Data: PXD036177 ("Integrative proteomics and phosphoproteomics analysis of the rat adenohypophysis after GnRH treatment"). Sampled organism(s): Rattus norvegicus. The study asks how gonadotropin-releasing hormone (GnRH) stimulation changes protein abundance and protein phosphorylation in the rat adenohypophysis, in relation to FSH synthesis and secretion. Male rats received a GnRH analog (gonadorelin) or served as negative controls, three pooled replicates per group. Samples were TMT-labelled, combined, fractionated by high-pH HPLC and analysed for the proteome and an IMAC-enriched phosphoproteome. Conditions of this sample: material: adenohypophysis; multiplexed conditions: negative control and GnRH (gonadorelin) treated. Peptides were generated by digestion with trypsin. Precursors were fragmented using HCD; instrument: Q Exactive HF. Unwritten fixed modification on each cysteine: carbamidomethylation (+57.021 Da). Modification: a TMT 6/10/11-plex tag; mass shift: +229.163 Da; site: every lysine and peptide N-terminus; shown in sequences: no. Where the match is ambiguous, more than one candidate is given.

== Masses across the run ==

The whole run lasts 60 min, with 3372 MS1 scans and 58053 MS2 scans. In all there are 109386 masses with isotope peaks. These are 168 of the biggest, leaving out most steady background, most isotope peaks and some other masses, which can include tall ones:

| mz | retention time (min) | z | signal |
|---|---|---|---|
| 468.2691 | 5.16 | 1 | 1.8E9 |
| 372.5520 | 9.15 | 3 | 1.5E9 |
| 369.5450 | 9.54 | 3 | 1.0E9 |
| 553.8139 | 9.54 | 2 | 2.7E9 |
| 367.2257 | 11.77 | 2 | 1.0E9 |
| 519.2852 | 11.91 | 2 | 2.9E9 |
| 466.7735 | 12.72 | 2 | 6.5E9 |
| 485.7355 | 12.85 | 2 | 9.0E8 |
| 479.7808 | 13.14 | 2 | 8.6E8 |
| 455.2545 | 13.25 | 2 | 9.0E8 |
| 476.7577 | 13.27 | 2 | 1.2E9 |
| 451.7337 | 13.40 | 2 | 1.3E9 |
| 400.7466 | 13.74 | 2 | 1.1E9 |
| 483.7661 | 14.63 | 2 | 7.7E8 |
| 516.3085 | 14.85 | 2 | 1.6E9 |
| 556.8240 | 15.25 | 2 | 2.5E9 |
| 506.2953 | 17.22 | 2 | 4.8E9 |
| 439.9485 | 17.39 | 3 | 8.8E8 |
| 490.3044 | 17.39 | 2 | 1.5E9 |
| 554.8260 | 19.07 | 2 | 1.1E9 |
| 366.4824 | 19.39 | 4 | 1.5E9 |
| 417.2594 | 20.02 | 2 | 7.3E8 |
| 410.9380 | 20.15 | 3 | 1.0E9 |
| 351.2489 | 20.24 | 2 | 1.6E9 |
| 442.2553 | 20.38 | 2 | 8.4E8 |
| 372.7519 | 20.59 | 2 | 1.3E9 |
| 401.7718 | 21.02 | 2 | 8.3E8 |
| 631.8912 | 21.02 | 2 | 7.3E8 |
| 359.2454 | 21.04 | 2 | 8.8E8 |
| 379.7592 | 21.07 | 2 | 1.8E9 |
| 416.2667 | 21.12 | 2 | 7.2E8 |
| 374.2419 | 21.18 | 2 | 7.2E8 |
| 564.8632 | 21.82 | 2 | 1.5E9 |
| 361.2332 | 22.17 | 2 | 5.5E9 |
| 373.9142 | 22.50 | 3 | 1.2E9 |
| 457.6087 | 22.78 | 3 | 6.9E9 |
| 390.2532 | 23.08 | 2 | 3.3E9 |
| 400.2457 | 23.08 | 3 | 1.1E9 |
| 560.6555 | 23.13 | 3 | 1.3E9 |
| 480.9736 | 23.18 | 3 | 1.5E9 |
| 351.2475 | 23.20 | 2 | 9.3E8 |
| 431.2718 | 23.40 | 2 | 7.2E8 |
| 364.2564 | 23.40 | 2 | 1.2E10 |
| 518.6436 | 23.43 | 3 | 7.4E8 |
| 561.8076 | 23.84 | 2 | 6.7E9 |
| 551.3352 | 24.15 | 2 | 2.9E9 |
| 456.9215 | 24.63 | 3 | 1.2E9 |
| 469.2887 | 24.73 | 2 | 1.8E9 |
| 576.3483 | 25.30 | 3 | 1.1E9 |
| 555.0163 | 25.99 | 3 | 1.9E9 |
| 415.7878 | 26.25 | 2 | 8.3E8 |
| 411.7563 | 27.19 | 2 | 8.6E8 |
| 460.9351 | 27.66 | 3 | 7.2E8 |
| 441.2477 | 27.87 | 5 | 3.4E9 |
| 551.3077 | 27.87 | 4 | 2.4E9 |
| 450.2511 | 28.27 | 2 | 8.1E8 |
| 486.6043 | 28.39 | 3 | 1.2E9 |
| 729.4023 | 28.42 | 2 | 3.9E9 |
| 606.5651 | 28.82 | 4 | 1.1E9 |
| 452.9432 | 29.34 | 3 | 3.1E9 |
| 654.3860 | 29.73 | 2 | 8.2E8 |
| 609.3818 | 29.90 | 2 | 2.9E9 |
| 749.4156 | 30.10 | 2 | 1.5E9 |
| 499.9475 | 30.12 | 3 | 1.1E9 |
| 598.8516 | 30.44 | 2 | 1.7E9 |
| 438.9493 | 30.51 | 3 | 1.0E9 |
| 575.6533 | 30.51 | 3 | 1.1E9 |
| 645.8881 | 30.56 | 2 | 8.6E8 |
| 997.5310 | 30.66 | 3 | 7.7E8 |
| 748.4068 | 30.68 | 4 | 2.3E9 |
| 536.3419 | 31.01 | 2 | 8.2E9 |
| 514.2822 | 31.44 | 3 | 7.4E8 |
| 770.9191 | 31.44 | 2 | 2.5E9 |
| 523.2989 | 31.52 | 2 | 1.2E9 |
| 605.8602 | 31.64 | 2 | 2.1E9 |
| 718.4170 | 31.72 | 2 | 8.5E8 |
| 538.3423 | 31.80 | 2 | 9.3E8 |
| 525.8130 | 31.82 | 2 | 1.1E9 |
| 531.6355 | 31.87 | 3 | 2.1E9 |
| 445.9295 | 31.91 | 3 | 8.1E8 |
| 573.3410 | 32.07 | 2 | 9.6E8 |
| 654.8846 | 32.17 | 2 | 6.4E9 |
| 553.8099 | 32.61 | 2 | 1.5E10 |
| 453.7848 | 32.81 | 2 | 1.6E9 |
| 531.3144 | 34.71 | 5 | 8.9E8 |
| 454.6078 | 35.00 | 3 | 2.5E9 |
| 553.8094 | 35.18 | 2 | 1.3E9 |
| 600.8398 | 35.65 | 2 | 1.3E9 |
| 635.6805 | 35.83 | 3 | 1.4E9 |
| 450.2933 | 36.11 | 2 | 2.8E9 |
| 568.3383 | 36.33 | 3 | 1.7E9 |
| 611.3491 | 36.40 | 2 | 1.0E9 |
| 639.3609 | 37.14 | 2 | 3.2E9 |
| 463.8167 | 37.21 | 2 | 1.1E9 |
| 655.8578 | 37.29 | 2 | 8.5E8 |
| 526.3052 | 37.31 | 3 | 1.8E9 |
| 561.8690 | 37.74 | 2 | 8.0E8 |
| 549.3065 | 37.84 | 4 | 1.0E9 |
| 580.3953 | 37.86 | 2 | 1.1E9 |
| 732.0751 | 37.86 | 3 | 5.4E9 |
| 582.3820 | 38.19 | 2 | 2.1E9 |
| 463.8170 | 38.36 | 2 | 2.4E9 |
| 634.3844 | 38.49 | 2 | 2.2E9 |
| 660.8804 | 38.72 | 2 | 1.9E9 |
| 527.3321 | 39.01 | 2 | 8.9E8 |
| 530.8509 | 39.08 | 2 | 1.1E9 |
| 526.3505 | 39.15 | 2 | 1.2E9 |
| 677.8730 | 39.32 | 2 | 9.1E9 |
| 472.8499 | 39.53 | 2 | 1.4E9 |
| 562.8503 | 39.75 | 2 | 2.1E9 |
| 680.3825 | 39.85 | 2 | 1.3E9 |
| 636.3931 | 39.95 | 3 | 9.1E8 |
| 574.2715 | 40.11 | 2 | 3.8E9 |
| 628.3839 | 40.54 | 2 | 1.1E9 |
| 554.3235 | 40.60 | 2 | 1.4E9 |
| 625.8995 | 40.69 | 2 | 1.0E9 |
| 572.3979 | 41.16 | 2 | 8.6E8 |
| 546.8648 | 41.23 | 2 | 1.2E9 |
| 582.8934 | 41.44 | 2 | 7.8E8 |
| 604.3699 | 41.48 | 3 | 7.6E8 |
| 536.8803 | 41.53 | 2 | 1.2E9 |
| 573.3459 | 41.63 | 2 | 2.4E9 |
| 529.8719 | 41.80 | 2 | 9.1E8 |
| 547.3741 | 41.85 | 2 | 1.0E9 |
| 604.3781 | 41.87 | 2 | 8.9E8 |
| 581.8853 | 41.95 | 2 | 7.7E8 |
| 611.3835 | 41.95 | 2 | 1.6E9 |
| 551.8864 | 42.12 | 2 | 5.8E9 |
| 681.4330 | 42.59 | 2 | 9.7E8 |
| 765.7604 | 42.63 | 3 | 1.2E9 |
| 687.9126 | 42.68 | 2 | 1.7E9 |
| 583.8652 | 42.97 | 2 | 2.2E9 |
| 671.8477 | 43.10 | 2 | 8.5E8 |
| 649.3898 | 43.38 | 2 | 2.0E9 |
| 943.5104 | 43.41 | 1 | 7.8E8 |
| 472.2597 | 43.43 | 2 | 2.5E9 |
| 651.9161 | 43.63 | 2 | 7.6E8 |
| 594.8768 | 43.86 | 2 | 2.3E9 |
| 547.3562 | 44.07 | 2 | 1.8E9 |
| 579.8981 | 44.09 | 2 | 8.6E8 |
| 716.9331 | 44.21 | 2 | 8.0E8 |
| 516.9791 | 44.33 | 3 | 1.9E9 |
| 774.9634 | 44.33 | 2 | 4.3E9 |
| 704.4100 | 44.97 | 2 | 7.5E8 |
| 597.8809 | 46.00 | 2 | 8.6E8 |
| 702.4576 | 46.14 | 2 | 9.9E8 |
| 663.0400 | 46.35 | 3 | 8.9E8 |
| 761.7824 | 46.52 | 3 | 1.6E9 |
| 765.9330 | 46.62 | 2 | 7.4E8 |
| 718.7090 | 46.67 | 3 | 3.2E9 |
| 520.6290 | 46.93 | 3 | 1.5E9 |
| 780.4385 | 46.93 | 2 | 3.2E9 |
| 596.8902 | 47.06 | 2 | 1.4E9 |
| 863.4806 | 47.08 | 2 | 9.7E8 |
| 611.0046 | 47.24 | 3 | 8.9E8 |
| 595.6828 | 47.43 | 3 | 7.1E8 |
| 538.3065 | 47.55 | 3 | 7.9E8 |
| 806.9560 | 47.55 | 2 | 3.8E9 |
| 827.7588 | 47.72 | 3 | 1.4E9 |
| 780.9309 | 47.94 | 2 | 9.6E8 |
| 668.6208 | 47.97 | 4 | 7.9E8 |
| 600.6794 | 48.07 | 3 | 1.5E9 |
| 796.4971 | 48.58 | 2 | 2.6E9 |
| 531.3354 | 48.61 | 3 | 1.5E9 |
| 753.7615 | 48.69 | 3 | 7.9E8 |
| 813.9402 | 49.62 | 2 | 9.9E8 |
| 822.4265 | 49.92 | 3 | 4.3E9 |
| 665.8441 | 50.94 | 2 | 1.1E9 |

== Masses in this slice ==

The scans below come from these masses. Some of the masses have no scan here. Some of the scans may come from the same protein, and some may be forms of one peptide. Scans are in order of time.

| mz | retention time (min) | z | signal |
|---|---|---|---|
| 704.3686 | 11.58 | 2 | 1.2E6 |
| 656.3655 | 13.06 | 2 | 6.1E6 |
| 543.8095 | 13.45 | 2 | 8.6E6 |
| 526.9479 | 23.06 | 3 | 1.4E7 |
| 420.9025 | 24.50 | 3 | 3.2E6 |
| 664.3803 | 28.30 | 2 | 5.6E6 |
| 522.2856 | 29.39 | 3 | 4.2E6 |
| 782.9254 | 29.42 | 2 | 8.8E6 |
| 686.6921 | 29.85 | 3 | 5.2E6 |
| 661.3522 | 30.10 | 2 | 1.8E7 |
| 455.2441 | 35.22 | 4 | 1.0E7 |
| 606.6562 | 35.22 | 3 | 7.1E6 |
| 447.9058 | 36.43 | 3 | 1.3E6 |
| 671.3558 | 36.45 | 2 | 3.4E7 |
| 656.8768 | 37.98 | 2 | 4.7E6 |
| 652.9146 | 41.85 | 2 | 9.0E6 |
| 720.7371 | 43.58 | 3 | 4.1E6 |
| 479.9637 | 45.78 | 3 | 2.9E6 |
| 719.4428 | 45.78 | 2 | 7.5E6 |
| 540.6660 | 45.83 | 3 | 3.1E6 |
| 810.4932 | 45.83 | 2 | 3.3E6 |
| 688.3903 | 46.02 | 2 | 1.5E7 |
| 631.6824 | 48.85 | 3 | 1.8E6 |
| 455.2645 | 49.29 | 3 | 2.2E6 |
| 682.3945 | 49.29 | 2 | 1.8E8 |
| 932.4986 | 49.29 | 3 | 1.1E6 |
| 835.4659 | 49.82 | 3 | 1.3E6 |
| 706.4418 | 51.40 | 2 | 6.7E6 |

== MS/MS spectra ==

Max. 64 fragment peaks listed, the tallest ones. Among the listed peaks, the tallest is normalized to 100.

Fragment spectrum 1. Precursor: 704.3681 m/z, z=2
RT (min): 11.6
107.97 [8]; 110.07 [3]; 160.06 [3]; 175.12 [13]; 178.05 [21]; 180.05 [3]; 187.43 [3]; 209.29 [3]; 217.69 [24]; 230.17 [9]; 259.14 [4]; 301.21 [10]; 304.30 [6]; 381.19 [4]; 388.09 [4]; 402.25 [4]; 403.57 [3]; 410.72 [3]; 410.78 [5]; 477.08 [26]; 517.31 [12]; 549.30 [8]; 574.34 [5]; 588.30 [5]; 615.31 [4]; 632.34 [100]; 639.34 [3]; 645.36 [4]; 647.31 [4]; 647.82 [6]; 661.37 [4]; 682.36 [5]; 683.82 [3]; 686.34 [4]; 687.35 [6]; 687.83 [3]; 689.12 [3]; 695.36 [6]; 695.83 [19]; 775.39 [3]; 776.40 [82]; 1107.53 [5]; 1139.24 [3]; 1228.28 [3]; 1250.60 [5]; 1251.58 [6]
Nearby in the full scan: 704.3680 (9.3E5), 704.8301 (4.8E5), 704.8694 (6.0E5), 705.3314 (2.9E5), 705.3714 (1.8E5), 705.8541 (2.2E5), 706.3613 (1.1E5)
Peak identities: {"y1": 175.12, "whole tag": 230.17, "y2-NH3": 259.14, "b1": 301.21, "b2": 402.25, "b4": 574.34, "y6-NH3": 615.31, "y6": 632.34, "b5": 661.37, "precursor-H2O^2": 695.36, "b6": 776.40, "y11": 1107.53}
Ranked matches:
#1 ATTASDPTGTTR	80%
Source protein: von Willebrand factor A domain containing 5B1 (Vwa5b1, D3ZP60), if the peptide is right

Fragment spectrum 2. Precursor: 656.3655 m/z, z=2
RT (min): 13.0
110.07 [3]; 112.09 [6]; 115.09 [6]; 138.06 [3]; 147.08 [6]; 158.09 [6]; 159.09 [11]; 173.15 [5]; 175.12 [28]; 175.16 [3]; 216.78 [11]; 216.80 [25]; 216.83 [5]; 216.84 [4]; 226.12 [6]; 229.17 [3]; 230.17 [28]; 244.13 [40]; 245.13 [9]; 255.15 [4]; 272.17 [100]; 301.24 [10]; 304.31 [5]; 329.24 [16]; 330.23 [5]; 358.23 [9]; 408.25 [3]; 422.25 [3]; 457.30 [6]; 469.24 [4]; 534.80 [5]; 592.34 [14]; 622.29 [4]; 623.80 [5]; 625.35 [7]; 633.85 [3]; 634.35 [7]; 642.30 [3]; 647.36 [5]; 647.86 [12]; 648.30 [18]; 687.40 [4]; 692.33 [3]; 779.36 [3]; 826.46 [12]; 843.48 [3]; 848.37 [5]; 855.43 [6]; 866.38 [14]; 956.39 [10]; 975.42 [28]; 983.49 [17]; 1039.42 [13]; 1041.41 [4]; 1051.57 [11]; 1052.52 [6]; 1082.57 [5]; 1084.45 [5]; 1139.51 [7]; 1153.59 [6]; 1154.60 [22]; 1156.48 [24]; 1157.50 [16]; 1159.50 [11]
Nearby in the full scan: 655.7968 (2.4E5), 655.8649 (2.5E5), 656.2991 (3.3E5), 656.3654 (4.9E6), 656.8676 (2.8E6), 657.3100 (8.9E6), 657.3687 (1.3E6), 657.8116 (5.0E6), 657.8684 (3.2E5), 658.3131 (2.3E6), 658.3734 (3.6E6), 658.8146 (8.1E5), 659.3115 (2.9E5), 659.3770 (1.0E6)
Peak identities: {"immonium R-NH3": 112.09, "y1": 147.08, "y2-H2O": 226.12, "whole tag": 230.17, "y2": 244.13, "a1": 301.24, "b1": 329.24, "b5^2": 422.25, "b2": 457.30, "y4": 469.24, "b7^2": 534.80, "precursor-H2O^2": 647.36, "precursor-NH3^2": 647.86, "b5-NH3": 826.46, "b5": 843.48, "y7": 855.43, "y8": 983.49, "b7-NH3": 1051.57}
Ranked matches:
#1 VQTERPQPQ	99%
Source protein: Dynactin subunit 6 (Dctn6, A0A8I5Y4I3)

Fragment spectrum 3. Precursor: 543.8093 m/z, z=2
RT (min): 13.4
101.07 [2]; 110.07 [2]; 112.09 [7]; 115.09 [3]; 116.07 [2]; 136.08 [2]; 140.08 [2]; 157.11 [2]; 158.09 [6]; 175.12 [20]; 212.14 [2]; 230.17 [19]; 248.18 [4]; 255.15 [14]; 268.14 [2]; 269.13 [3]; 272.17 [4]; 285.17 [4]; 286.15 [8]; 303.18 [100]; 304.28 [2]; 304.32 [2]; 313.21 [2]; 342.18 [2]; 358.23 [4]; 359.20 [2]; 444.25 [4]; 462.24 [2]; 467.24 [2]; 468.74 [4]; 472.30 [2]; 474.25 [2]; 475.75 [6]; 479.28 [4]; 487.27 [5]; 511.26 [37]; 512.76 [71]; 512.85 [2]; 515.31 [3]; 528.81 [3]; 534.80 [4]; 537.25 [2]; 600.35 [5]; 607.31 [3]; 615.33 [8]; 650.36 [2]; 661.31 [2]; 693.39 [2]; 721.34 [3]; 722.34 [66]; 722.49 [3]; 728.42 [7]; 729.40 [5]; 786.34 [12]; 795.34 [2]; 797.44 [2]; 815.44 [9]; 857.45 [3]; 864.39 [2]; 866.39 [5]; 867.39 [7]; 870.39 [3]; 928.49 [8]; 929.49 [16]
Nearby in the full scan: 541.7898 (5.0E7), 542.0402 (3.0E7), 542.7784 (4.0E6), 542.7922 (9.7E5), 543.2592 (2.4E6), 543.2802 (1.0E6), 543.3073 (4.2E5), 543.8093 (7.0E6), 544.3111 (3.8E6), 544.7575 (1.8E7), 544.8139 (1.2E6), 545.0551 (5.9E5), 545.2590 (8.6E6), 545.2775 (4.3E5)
Peak identities: {"immonium Q": 101.07, "immonium R-NH3": 112.09, "y1-H2O": 157.11, "y1-NH3": 158.09, "y1": 175.12, "whole tag": 230.17, "y2-NH3": 255.15, "y2": 272.17, "y3-NH3": 342.18, "b1": 358.23, "y3": 359.20, "b2": 487.27, "precursor-H2O^2": 534.80, "y5": 600.35, "b3": 615.33, "b4": 728.42, "y6": 729.40, "b5-H2O": 797.44, "b5": 815.44}
Ranked matches:
#1 QEQLSPR	98%
Source protein: Nuclear receptor co-repressor 2 (Ncor2, A0A0G2JU91)

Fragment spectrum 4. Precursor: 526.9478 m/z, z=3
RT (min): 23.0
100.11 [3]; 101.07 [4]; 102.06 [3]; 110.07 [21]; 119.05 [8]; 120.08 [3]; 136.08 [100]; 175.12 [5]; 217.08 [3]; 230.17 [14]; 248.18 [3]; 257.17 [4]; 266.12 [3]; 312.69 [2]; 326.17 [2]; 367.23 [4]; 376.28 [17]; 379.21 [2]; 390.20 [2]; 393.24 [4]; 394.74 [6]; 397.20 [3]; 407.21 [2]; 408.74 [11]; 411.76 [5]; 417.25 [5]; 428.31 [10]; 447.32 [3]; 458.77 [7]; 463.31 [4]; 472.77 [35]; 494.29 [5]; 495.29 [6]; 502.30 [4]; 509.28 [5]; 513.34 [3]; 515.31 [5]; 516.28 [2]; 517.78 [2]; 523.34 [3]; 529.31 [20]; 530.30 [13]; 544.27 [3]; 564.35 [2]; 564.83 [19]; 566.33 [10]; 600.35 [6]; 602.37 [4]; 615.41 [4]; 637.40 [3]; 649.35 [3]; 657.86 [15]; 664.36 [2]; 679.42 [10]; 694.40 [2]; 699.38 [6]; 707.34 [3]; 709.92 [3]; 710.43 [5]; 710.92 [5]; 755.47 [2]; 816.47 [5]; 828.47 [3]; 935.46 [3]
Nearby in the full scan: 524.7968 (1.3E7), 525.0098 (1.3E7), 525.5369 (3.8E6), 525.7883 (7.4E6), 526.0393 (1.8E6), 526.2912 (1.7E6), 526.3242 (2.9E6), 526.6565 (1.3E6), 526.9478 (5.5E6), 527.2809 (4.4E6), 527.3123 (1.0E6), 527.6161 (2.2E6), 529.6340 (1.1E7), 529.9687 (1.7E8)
Peak identities: {"immonium E": 102.06, "immonium H": 110.07, "immonium F": 120.08, "immonium Y": 136.08, "whole tag": 230.17, "y1": 376.28, "b1": 393.24, "b5^2": 407.21, "a2": 502.30, "y7-H2O^2": 516.28, "y2": 523.34, "b2": 530.30, "y3": 637.40, "y6-NH3": 935.46}
Ranked matches:
#1 YHPGEENFK	98%
Source protein: Zinc fingers and homeoboxes protein 1 (Zhx1, Q8R515)

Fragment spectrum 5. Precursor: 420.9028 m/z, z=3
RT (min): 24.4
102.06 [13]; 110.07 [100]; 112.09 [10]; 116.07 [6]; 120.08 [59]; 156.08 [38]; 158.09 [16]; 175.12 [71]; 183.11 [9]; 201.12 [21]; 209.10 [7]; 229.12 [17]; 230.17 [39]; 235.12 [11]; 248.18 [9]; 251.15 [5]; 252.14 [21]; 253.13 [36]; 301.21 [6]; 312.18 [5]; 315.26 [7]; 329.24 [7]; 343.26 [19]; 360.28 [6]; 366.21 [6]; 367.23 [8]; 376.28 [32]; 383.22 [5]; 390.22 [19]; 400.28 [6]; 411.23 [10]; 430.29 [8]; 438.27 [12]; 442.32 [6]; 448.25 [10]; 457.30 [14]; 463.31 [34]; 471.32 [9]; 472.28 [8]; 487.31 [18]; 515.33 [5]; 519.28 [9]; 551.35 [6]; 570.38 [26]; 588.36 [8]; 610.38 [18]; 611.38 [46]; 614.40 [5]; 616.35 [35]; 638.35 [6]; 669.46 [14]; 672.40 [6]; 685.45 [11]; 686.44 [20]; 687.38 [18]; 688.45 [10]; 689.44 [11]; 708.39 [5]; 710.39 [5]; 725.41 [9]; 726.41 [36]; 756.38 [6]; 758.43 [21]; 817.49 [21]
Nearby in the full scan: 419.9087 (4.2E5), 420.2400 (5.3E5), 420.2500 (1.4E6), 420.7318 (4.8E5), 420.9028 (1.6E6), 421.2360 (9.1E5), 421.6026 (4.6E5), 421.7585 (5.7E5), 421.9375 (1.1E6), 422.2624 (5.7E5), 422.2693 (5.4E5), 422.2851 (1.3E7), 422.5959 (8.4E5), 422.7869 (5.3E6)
Peak identities: {"immonium E": 102.06, "immonium H": 110.07, "y1": 156.08, "whole tag": 230.17, "y2-H2O": 235.12, "y4^2": 252.14, "y2": 253.13, "a1": 315.26, "b1": 343.26, "y3": 366.21, "b2": 430.29, "b7^2": 448.25, "b3": 487.31, "a4": 588.36, "b4": 616.35, "b5": 687.38, "y7-H2O": 756.38, "b6": 758.43}
Ranked matches:
#1 LSGEAAHLPH	99%
Source protein: Nuclear receptor co-repressor 2 (Ncor2, A0A0G2JU91)

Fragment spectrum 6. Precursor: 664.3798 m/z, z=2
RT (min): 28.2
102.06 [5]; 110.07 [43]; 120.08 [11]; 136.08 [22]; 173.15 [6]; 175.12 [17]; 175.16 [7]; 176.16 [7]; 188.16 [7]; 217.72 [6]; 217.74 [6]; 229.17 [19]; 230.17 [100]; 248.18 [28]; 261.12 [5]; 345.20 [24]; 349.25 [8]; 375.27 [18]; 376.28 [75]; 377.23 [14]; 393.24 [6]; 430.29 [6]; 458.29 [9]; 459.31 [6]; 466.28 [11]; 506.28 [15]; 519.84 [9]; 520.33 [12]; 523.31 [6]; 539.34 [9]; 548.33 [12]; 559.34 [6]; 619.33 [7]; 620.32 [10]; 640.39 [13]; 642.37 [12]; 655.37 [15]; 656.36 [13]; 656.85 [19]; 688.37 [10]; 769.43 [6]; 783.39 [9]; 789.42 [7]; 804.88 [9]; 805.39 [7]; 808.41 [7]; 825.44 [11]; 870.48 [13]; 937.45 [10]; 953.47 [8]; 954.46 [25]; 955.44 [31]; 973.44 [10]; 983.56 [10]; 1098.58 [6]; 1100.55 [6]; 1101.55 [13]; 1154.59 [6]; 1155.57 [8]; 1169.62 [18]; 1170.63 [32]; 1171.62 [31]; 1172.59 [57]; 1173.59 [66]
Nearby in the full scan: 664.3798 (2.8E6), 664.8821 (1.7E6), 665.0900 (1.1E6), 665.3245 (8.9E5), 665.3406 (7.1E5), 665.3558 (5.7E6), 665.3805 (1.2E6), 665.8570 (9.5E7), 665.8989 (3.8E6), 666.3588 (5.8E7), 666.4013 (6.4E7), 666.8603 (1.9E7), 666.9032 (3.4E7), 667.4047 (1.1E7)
Peak identities: {"immonium E": 102.06, "immonium Y": 136.08, "whole tag": 230.17, "b1": 345.20, "y1": 376.28, "a2": 430.29, "b2": 458.29, "y2": 539.34, "b3": 559.34, "y3": 640.39, "precursor-H2O^2": 655.37, "b4": 688.37, "y4": 769.43, "b5": 789.42, "y5": 870.48, "y6": 983.56}
Ranked matches:
#1 DLTETYK	99%
Source protein: Nuclear receptor co-repressor 2 (Ncor2, A0A0G2JU91)

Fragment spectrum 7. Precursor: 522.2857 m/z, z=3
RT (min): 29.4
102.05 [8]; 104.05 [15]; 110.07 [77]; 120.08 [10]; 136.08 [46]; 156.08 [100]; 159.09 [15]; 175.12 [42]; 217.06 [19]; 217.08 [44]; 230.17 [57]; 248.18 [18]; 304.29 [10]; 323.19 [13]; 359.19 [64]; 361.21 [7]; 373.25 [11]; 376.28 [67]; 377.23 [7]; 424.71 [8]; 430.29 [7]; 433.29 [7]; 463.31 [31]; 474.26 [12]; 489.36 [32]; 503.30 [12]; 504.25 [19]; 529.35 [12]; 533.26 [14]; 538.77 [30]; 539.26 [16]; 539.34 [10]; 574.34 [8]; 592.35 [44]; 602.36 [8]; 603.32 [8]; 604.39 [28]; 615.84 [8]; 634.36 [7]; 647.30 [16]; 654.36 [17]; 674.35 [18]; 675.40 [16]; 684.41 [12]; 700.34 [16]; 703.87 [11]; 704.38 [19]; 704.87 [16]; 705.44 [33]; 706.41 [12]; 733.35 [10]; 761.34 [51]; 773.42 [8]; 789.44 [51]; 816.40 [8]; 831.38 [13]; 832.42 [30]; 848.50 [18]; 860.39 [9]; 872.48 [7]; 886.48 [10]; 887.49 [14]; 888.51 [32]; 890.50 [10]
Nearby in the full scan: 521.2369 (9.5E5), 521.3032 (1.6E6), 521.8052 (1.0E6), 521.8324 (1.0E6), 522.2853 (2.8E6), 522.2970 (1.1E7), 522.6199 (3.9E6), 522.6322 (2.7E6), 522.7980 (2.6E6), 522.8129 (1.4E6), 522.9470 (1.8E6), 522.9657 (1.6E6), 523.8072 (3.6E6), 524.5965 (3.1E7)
Peak identities: {"immonium E": 102.05, "immonium M": 104.05, "whole tag": 230.17, "b1": 361.21, "y1": 376.28, "y2": 463.31, "b3": 533.26, "y3-H2O": 574.34, "y3": 592.35, "b4": 647.30, "y4": 705.44, "a5": 733.35, "b5": 761.34}
Ranked matches:
#1 MGDNNVIESK	99%
Source protein: Dynactin subunit 6 (Dctn6, A0A8I5Y4I3)

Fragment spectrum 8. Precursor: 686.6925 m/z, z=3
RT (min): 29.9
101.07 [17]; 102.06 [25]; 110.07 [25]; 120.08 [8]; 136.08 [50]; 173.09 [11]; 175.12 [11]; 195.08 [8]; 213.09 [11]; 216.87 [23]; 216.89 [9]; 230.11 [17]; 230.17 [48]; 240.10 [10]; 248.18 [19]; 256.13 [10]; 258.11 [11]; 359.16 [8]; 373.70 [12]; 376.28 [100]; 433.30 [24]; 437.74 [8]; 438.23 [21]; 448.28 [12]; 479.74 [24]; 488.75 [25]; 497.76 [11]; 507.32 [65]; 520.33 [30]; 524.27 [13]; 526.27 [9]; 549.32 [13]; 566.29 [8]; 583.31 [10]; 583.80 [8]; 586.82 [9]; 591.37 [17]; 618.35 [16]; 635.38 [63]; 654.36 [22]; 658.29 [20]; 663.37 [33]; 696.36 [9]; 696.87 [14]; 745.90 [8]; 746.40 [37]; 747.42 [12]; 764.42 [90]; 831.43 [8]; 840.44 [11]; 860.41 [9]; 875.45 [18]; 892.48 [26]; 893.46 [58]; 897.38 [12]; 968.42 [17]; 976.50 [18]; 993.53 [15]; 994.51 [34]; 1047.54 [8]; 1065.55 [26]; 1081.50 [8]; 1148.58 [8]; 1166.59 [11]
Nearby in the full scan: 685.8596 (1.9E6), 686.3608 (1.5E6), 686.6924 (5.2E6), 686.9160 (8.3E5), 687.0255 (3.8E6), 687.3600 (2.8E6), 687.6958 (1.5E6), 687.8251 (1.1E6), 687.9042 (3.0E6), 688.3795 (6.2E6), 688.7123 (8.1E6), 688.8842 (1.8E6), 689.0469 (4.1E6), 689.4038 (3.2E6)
Peak identities: {"immonium Q": 101.07, "immonium E": 102.06, "immonium F": 120.08, "internal TA": 173.09, "internal TQ": 230.11, "whole tag": 230.17, "internal QE-H2O": 240.10, "internal QE": 258.11, "internal TQE": 359.16, "y4-H2O^2": 373.70, "y1": 376.28, "y5-H2O^2": 437.74, "y5-NH3^2": 438.23, "b2": 448.28, "y6-NH3^2": 488.75, "y2": 507.32, "y7-NH3^2": 524.27, "b3": 549.32, "y8^2": 583.31, "y3-NH3": 618.35, "y3": 635.38, "b4": 663.37, "b5-H2O": 746.40, "b5": 764.42, "b6-H2O": 875.45, "y5": 892.48, "b6": 893.46, "b7-H2O": 976.50, "y6": 993.53, "b7": 994.51, "b8-H2O": 1047.54, "b8": 1065.55, "b9-H2O": 1148.58, "b9": 1166.59}
Ranked matches:
#1 AFTNTETATQEQMK	99%
Source protein: Sterile alpha motif domain containing 9 like (Samd9l, A0A8I6AKY8)

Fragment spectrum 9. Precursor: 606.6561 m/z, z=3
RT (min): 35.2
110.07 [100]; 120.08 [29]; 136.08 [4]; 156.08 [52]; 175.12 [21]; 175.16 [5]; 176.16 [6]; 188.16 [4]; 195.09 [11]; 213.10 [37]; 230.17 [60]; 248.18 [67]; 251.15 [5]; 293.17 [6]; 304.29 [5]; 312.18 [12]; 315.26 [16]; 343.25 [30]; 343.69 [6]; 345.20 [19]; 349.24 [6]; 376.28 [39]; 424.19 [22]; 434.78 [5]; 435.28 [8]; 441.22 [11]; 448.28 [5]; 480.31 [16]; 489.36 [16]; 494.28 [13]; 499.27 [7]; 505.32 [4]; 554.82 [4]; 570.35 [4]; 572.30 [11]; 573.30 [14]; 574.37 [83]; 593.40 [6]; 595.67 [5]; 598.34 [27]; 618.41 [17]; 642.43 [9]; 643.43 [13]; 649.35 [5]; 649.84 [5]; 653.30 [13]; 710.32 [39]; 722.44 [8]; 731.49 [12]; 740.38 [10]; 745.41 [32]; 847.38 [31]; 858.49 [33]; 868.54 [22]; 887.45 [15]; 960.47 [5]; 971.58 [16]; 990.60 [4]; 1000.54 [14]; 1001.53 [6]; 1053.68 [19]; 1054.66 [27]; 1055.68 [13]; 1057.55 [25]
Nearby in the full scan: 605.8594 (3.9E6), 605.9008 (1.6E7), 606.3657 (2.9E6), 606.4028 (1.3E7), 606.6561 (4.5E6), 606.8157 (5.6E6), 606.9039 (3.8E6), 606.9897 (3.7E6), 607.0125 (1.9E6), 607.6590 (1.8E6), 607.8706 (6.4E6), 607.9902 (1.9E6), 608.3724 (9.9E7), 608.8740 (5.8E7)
Peak identities: {"immonium H": 110.07, "immonium F": 120.08, "y1": 175.12, "whole tag": 230.17, "y2": 312.18, "b1": 345.20, "y7^2": 424.19, "y3": 441.22, "b3": 499.27, "b8^2": 554.82, "a4": 570.35, "b4": 598.34, "y5": 653.30, "y6": 710.32, "b5": 745.41, "y7": 847.38, "b6": 858.49, "y8": 960.47, "b7": 971.58}
Ranked matches:
#1 DPGVFLIHGPDEHR	99%
Source protein: alpha-1,2-Mannosidase (Man1a2, D3ZR49)

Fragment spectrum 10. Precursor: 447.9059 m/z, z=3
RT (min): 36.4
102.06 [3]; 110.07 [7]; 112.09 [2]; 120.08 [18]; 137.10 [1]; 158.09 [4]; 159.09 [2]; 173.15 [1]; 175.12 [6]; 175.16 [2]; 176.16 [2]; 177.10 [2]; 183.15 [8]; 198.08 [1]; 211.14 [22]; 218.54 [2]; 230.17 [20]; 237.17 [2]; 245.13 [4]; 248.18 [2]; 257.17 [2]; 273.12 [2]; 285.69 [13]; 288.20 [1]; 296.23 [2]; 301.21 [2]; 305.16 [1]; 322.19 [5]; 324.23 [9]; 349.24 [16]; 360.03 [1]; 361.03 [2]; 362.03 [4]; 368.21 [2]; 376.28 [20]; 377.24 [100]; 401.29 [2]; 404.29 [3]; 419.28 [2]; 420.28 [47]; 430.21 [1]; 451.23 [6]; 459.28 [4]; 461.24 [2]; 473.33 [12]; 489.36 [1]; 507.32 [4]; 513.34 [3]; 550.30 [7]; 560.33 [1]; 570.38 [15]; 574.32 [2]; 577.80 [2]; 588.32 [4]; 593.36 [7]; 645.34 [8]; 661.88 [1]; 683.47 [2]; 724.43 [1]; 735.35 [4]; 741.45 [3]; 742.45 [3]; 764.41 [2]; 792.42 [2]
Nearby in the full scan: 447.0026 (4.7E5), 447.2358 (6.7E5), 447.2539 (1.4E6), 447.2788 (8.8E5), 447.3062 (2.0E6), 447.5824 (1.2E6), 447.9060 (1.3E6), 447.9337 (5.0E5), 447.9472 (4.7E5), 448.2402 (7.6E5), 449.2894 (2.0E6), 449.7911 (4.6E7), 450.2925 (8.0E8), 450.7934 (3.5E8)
Peak identities: {"immonium E": 102.06, "immonium R-NH3": 112.09, "immonium F": 120.08, "y1-NH3": 158.09, "y1": 175.12, "whole tag": 230.17, "b1": 301.21, "y2-NH3": 305.16, "y2": 322.19, "y3": 451.23, "b3": 459.28, "y4": 550.30, "a4": 560.33, "b4": 588.32, "b5": 645.34, "a6": 764.41, "b6": 792.42}
Ranked matches:
#1 ATGEGFVEFR	99%
Source protein: RNA-binding protein 12 (Rbm12, A0A9K3Y8G9)

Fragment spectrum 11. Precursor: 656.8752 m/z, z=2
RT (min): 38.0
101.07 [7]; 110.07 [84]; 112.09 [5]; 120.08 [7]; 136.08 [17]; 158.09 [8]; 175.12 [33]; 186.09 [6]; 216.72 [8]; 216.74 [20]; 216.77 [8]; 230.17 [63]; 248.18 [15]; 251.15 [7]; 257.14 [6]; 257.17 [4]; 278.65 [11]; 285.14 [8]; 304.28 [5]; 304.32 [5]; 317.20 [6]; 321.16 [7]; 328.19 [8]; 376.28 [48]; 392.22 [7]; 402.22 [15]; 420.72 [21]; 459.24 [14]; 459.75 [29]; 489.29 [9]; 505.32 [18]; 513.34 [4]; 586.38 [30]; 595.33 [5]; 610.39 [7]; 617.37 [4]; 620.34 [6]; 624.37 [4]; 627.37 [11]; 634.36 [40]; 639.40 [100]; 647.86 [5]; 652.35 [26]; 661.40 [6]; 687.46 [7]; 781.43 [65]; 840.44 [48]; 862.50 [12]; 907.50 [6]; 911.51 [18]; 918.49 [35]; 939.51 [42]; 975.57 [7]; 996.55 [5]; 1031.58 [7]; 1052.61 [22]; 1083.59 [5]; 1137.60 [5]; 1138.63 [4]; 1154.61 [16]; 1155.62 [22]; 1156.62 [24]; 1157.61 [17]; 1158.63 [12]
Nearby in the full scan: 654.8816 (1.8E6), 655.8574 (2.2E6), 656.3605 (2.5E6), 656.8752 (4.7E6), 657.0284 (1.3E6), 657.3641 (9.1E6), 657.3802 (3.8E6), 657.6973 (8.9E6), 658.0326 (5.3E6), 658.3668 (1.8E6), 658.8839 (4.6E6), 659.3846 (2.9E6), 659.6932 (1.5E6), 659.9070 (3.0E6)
Peak identities: {"immonium R-NH3": 112.09, "immonium Y": 136.08, "y1-NH3": 158.09, "y1": 175.12, "whole tag": 230.17, "b1": 317.20, "y2-NH3": 321.16, "b3": 489.29, "precursor-H2O^2": 647.86, "b4": 652.35, "y5": 661.40, "b6": 862.50, "b7": 975.57, "y8": 996.55, "b8": 1138.63}
Ranked matches:
#1 STAYPLLYR	90%
Source protein: Nuclear receptor co-repressor 2 (Ncor2, A0A0G2JU91)

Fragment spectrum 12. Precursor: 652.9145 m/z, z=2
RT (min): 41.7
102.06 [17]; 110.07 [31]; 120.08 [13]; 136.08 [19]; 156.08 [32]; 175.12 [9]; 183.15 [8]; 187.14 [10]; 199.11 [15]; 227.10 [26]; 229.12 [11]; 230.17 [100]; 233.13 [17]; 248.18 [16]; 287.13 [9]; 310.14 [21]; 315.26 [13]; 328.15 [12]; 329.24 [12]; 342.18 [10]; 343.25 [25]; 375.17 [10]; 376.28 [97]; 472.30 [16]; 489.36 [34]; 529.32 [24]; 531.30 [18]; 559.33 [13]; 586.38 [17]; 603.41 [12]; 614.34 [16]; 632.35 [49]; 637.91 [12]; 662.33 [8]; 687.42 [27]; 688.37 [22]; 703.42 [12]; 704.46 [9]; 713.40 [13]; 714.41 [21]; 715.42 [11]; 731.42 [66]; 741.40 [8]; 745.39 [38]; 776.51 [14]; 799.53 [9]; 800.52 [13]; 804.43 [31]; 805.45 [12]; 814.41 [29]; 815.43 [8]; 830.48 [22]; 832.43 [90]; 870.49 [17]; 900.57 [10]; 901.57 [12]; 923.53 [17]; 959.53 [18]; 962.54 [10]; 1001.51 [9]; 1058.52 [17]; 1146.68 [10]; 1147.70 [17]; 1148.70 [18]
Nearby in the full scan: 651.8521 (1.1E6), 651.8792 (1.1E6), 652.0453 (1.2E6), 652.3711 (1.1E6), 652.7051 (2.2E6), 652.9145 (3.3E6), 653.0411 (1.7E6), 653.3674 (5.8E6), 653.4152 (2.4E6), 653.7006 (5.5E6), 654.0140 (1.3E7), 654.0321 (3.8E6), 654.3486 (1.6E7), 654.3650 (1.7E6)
Peak identities: {"whole tag": 230.17, "a1": 315.26, "b1": 343.25, "y1": 376.28, "y2": 489.36, "b3": 529.32, "y5": 776.51}
Ranked matches:
#1 LADSISLK	90%
Source protein: Sterile alpha motif domain containing 9 like (Samd9l, A0A8I6AKY8)

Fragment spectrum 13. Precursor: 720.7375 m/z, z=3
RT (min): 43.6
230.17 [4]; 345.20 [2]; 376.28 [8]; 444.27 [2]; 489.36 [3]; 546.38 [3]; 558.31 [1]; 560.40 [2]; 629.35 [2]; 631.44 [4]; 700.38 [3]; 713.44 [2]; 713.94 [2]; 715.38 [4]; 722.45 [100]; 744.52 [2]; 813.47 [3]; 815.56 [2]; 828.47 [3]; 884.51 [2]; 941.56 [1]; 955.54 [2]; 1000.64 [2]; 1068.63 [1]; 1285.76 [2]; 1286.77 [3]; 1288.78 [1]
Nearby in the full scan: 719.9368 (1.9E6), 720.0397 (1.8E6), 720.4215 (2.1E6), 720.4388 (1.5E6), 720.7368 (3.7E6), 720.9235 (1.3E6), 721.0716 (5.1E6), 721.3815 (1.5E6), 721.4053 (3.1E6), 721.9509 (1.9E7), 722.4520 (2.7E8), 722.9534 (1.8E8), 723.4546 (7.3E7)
Peak identities: {"whole tag": 230.17, "y1": 376.28, "y2": 489.36, "y3": 546.38, "b5": 715.38, "b6": 828.47, "b7": 941.56}
Ranked matches:
#1 GGEIEILTNTDNQGIK	90%
Source protein: IQ motif containing GTPase activating protein 2 (Iqgap2, A0A8I6AM38)

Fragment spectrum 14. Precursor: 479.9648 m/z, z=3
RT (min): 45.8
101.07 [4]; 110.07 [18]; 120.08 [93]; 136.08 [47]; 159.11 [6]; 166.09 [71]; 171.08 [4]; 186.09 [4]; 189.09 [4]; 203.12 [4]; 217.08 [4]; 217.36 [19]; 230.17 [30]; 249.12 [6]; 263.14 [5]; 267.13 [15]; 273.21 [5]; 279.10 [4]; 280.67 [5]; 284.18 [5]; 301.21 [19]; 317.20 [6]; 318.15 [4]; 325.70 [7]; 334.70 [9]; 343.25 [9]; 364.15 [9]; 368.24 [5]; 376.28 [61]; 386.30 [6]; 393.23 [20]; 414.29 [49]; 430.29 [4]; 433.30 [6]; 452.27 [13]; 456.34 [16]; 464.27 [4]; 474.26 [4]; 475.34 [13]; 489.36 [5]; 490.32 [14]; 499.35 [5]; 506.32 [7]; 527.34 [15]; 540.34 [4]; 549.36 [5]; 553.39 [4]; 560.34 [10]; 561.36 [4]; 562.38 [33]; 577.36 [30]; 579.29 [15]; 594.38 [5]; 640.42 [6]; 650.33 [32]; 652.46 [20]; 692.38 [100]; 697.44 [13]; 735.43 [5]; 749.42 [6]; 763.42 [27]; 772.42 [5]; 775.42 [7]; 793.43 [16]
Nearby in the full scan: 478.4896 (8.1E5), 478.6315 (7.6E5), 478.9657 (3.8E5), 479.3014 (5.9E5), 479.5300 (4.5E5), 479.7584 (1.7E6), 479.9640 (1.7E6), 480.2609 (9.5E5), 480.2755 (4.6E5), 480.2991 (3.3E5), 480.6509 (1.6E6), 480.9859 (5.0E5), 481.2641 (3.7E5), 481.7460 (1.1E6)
Peak identities: {"immonium Y": 136.08, "whole tag": 230.17, "y1": 376.28, "b1": 393.23, "y6^2": 430.29, "b2": 464.27, "y2": 475.34, "y3": 562.38, "b3": 579.29, "b4": 650.33, "a5": 735.43, "b5": 763.42}
Ranked matches:
#1 YADALLSVK	99%
Source protein: IQ motif containing GTPase activating protein 2 (Iqgap2, A0A8I6AM38)

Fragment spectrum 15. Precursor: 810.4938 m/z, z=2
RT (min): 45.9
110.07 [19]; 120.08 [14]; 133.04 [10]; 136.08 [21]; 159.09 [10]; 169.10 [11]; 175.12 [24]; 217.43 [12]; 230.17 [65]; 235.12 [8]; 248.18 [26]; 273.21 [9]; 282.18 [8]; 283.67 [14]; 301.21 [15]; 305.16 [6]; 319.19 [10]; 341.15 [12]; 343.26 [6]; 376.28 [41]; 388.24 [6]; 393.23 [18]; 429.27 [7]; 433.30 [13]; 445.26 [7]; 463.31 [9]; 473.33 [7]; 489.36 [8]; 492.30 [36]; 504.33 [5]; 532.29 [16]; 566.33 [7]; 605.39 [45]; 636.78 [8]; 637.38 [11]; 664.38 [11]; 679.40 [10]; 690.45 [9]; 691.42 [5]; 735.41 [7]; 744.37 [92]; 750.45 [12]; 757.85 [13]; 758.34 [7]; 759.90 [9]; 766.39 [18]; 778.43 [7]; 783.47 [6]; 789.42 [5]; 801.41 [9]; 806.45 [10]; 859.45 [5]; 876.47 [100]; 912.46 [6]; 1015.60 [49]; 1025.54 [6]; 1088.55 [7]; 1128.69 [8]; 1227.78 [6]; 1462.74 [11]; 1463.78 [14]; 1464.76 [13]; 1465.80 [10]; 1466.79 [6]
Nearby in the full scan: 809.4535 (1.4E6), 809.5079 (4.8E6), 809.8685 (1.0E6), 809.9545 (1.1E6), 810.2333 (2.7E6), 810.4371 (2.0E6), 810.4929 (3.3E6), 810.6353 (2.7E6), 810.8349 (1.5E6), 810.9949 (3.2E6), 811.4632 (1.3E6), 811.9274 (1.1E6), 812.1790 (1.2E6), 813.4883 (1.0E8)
Peak identities: {"immonium Y": 136.08, "whole tag": 230.17, "y1": 376.28, "b1": 393.23, "y2": 433.30, "b2": 492.30, "b3": 605.39, "y8": 1015.60, "y9": 1128.69}
Ranked matches:
#1 YVIPVESGLGK	99%
Source protein: Apoptotic protease-activating factor 1 (Apaf1, Q9EPV5)

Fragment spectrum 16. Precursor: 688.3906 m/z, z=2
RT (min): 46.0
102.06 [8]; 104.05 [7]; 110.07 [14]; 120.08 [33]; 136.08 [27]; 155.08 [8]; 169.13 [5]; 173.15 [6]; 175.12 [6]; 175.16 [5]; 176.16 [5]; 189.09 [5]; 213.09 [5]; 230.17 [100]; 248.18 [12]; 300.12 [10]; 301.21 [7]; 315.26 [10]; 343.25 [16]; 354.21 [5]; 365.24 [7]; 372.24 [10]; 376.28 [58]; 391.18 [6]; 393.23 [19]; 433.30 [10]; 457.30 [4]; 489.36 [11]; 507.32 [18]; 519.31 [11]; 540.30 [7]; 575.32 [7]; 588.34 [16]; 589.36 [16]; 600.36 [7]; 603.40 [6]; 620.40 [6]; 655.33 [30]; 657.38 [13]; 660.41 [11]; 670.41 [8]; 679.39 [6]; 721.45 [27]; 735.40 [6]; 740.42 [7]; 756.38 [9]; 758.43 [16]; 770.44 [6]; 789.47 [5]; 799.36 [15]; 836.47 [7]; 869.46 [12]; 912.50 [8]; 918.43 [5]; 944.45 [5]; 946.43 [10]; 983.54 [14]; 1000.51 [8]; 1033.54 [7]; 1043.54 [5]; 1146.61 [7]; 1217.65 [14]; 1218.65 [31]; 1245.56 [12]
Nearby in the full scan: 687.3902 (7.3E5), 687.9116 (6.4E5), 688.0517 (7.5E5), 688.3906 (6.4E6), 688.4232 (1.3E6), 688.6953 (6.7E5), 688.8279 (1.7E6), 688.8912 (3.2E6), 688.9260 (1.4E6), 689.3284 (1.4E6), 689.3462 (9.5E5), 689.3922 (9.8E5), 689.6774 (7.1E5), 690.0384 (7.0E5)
Peak identities: {"immonium M": 104.05, "immonium F": 120.08, "immonium Y": 136.08, "whole tag": 230.17, "a1": 365.24, "y1": 376.28, "b1": 393.23, "y2": 507.32, "b2": 540.30, "y3": 620.40, "b3": 655.33, "precursor-H2O^2": 679.39, "y4": 721.45, "b4": 756.38, "y5": 836.47, "b5": 869.46, "y6": 983.54, "b6": 1000.51}
Ranked matches:
#1 YFDTLMK	99%
Source protein: IQ motif containing GTPase activating protein 2 (Iqgap2, A0A8I6AM38)

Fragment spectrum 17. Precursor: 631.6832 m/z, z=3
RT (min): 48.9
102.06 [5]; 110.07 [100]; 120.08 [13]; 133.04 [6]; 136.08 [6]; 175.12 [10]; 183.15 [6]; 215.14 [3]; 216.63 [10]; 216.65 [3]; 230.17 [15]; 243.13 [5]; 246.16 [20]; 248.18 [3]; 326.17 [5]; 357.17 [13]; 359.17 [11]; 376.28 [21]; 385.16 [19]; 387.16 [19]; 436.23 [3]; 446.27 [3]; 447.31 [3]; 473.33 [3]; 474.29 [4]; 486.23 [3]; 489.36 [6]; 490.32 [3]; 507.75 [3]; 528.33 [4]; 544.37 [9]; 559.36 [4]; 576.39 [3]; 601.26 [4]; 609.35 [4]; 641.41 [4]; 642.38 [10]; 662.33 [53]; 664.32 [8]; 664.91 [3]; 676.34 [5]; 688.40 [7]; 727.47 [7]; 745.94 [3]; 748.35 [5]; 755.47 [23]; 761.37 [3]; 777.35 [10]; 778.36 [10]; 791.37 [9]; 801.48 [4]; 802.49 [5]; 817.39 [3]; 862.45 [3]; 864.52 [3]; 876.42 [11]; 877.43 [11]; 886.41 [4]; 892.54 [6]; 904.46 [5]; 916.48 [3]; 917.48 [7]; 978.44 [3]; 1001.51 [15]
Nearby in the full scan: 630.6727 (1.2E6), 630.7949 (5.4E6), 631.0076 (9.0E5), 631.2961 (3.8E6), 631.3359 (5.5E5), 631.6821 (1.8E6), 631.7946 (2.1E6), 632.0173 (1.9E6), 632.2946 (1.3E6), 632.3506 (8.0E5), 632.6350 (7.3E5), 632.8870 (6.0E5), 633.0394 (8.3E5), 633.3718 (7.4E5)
Peak identities: {"immonium H": 110.07, "immonium F": 120.08, "y1": 175.12, "whole tag": 230.17, "y2": 246.16, "internal PLD": 326.17, "b2": 474.29, "b9^2": 609.35, "b4": 642.38, "y6": 676.34, "a5": 727.47, "b5": 755.47, "y7": 791.37, "y8": 904.46, "y9": 1001.51}
Ranked matches:
#1 PFPALHPLDIMADAR	99%
Source protein: Nuclear receptor co-repressor 2 (Ncor2, A0A0G2JU91)

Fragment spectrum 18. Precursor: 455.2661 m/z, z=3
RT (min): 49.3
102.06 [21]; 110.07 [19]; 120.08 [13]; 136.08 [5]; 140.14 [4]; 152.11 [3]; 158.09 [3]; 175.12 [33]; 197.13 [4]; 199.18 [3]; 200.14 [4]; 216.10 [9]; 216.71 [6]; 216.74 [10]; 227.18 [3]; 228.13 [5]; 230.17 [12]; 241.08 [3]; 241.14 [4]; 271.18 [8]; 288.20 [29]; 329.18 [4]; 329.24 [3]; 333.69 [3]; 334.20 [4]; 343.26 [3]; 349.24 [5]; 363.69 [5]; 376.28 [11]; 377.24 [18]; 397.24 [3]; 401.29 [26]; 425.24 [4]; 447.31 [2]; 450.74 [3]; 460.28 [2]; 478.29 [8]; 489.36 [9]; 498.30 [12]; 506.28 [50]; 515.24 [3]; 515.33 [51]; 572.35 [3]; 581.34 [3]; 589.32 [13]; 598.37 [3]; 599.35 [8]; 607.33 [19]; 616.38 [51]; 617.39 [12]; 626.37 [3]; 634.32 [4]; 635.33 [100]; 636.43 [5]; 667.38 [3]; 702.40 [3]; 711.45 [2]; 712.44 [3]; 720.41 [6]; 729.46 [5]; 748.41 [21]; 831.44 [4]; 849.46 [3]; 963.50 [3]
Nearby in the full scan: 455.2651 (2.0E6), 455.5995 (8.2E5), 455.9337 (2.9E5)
Peak identities: {"immonium E": 102.06, "immonium F": 120.08, "y1-NH3": 158.09, "y1": 175.12, "internal LI-CO": 199.18, "internal NL-CO": 200.14, "internal TN": 216.10, "internal LI": 227.18, "internal NL": 228.13, "whole tag": 230.17, "y2-NH3": 271.18, "y2": 288.20, "internal LTN": 329.18, "a1": 349.24, "b1": 377.24, "y3": 401.29, "a2": 478.29, "y4-NH3": 498.30, "b2": 506.28, "y4": 515.33, "y5-H2O": 598.37, "y5-NH3": 599.35, "a3": 607.33, "y5": 616.38, "b3": 635.33, "y6-H2O": 711.45, "y6-NH3": 712.44, "a4": 720.41, "y6": 729.46, "b4": 748.41, "b5-H2O": 831.44, "b5": 849.46, "b6": 963.50}
Ranked matches:
#1 FEELTNLIR	99%
Source protein: Eukaryotic translation initiation factor 3 subunit C (Eif3c, B5DFC8)

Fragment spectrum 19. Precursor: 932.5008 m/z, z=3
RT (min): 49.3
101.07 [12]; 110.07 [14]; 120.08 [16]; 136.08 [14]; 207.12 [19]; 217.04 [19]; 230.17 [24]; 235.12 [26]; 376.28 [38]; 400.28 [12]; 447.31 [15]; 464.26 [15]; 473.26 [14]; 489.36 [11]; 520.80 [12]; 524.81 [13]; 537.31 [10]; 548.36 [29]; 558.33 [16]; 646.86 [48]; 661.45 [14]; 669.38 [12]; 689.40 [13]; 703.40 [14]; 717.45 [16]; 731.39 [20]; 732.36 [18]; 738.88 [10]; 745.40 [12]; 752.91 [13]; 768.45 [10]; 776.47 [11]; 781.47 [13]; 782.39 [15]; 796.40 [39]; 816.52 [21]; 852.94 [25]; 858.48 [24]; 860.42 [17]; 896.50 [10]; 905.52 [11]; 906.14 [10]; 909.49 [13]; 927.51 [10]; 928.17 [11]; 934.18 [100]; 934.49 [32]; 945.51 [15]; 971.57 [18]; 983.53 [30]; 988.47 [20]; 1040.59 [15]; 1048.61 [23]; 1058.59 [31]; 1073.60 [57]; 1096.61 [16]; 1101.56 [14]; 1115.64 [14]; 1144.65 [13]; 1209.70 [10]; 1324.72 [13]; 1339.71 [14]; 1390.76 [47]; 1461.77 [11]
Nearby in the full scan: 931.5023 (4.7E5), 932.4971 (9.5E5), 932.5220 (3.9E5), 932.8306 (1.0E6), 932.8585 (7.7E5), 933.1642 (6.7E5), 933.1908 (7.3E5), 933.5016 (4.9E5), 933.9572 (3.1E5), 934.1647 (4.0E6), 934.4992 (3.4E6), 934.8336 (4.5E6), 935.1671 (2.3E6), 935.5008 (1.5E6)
Peak identities: {"immonium Q": 101.07, "immonium F": 120.08, "whole tag": 230.17, "y1": 376.28, "y2": 447.31, "y8^2": 537.31, "y3": 548.36, "y4": 661.45, "b4": 717.45, "y5": 776.47, "b5": 816.52, "y6": 905.52, "y8": 1073.60, "b8": 1115.64, "y9": 1144.65}
Ranked matches:
#1 INFLVNNAGGQFM(ox)APAEDITAK	99%
Source protein: Peroxisomal trans-2-enoyl-CoA reductase (Pecr, Q9WVK3)

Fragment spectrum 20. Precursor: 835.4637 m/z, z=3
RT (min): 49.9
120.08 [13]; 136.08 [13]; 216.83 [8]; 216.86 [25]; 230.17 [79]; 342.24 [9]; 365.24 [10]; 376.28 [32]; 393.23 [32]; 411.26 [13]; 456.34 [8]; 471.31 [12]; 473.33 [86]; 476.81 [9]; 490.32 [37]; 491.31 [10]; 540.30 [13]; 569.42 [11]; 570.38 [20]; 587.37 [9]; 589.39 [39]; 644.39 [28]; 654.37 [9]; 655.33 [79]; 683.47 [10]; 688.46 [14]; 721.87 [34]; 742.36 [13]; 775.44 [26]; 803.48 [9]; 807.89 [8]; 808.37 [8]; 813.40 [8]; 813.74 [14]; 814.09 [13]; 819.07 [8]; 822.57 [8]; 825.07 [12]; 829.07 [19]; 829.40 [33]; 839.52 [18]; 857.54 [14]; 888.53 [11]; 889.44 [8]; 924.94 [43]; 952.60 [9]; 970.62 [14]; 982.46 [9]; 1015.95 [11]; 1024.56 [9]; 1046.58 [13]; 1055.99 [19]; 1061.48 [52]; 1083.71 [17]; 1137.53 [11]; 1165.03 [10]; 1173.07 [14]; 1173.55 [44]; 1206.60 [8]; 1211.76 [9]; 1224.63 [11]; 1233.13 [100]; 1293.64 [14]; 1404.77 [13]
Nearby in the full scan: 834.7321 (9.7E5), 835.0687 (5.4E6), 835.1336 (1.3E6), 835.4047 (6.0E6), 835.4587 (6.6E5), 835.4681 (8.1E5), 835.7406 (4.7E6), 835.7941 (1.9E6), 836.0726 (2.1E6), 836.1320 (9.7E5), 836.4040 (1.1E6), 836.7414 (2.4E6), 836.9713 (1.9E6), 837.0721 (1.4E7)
Peak identities: {"whole tag": 230.17, "y1": 376.28, "y5-H2O^2": 393.23, "b3": 471.31, "y2": 490.32, "b4": 570.38, "y3": 589.39, "b5": 683.47, "y4": 688.46, "y5": 803.48, "b7-H2O": 839.52, "b7": 857.54, "b8-H2O": 952.60, "b8": 970.62, "y7": 1046.58, "b9": 1083.71, "y8": 1206.60, "b10": 1211.76, "y9": 1293.64}
Ranked matches:
#1 GAIVLSSLLQSCDQDVVNK	99%
Source protein: Pumilio homolog 3 (Pum3, Q562C7)

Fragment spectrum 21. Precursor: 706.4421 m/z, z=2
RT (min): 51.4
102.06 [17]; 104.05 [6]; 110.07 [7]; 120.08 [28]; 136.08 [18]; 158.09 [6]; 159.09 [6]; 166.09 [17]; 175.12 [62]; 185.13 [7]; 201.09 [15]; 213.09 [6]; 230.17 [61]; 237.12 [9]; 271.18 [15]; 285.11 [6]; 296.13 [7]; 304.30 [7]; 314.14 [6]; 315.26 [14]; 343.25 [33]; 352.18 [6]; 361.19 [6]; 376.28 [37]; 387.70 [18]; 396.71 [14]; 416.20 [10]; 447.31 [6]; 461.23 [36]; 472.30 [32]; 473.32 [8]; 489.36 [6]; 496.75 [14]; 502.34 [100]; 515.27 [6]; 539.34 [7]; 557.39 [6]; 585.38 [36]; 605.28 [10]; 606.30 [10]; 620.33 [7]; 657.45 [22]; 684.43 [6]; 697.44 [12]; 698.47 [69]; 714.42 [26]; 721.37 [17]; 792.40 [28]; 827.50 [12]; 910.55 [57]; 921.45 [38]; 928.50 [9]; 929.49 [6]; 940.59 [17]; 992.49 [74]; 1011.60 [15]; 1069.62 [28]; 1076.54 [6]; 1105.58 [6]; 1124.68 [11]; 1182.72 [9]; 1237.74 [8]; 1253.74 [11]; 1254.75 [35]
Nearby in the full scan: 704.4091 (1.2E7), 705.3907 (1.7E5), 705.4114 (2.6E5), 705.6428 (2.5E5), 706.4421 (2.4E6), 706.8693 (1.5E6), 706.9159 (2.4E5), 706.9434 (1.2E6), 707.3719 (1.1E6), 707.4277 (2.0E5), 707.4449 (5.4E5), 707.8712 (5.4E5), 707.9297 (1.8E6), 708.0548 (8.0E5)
Peak identities: {"immonium E": 102.06, "y1-NH3": 158.09, "y1": 175.12, "internal PD": 213.09, "whole tag": 230.17, "y2-NH3": 271.18, "internal PDT-H2O": 296.13, "internal PDT": 314.14, "a1": 315.26, "b1": 343.25, "b2": 472.30, "y4": 502.34, "a3": 557.39, "b3": 585.38, "precursor-H2O^2": 697.44, "b4": 698.47, "y6": 714.42, "y7": 827.50, "b6": 910.55, "y8": 940.59, "b7": 1011.60, "y9": 1069.62, "b8": 1124.68}
Ranked matches:
#1 LELLPDTLLR	99%
Source protein: Nuclear receptor co-repressor 2 (Ncor2, A0A0G2JU91)

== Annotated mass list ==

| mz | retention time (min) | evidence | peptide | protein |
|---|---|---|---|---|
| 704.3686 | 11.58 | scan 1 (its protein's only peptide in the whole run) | ATTASDPTGTTR (uncertain) | Vwa5b1, if the peptide is right (rests on one peptide) |
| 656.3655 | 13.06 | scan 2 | VQTERPQPQ | Dctn6 |
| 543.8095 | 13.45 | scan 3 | QEQLSPR | Ncor2 |
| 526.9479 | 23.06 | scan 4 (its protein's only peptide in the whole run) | YHPGEENFK | Zhx1 (rests on one peptide) |
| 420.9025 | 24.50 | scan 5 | LSGEAAHLPH | Ncor2 |
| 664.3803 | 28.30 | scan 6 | DLTETYK | Ncor2 |
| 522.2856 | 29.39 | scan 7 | MGDNNVIESK | Dctn6 |
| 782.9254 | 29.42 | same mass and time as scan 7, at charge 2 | MGDNNVIESK | Dctn6 |
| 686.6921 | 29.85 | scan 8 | AFTNTETATQEQMK | Samd9l |
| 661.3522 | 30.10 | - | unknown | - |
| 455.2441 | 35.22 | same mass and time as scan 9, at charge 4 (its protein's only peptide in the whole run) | DPGVFLIHGPDEHR | Man1a2 (rests on one peptide) |
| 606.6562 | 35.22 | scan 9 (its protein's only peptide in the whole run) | DPGVFLIHGPDEHR | Man1a2 (rests on one peptide) |
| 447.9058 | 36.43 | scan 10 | ATGEGFVEFR | Rbm12 |
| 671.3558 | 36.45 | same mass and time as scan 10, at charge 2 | ATGEGFVEFR | Rbm12 |
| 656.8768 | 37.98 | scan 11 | STAYPLLYR | Ncor2 |
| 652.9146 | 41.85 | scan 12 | LADSISLK | Samd9l |
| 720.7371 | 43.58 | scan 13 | GGEIEILTNTDNQGIK | Iqgap2 |
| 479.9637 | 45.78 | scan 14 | YADALLSVK | Iqgap2 |
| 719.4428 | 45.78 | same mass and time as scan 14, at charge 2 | YADALLSVK | Iqgap2 |
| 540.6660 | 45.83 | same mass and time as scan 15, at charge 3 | YVIPVESGLGK | Apaf1 |
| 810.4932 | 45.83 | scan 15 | YVIPVESGLGK | Apaf1 |
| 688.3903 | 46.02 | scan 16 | YFDTLMK | Iqgap2 |
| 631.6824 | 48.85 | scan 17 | PFPALHPLDIMADAR | Ncor2 |
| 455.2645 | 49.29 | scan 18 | FEELTNLIR | Eif3c |
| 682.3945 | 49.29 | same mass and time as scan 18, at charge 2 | FEELTNLIR | Eif3c |
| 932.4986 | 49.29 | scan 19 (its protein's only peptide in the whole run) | INFLVNNAGGQFM(ox)APAEDITAK | Pecr (rests on one peptide) |
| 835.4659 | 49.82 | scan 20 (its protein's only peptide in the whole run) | GAIVLSSLLQSCDQDVVNK | Pum3 (rests on one peptide) |
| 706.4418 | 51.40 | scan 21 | LELLPDTLLR | Ncor2 |

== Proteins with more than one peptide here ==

- Scans 2 and 7: 2 peptides of Dynactin subunit 6 (Dctn6, A0A8I5Y4I3). These scans cover residues 218-227 and 269-277 of its 307 residues.
- Scans 3, 5, 6, 11, 17 and 21: 6 peptides of Nuclear receptor co-repressor 2 (Ncor2, A0A0G2JU91). These scans cover residues 110-119, 1180-1186, 1399-1405, 1493-1507, 2126-2135 and 2268-2276 of its 2546 residues.
- Scans 8 and 12: 2 peptides of Sterile alpha motif domain containing 9 like (Samd9l, A0A8I6AKY8). These scans cover residues 197-210 and 841-848 of its 1574 residues.
- Scans 13, 14 and 16: 3 peptides of IQ motif containing GTPase activating protein 2 (Iqgap2, A0A8I6AM38). These scans cover residues 412-420, 579-585 and 857-872 of its 1575 residues.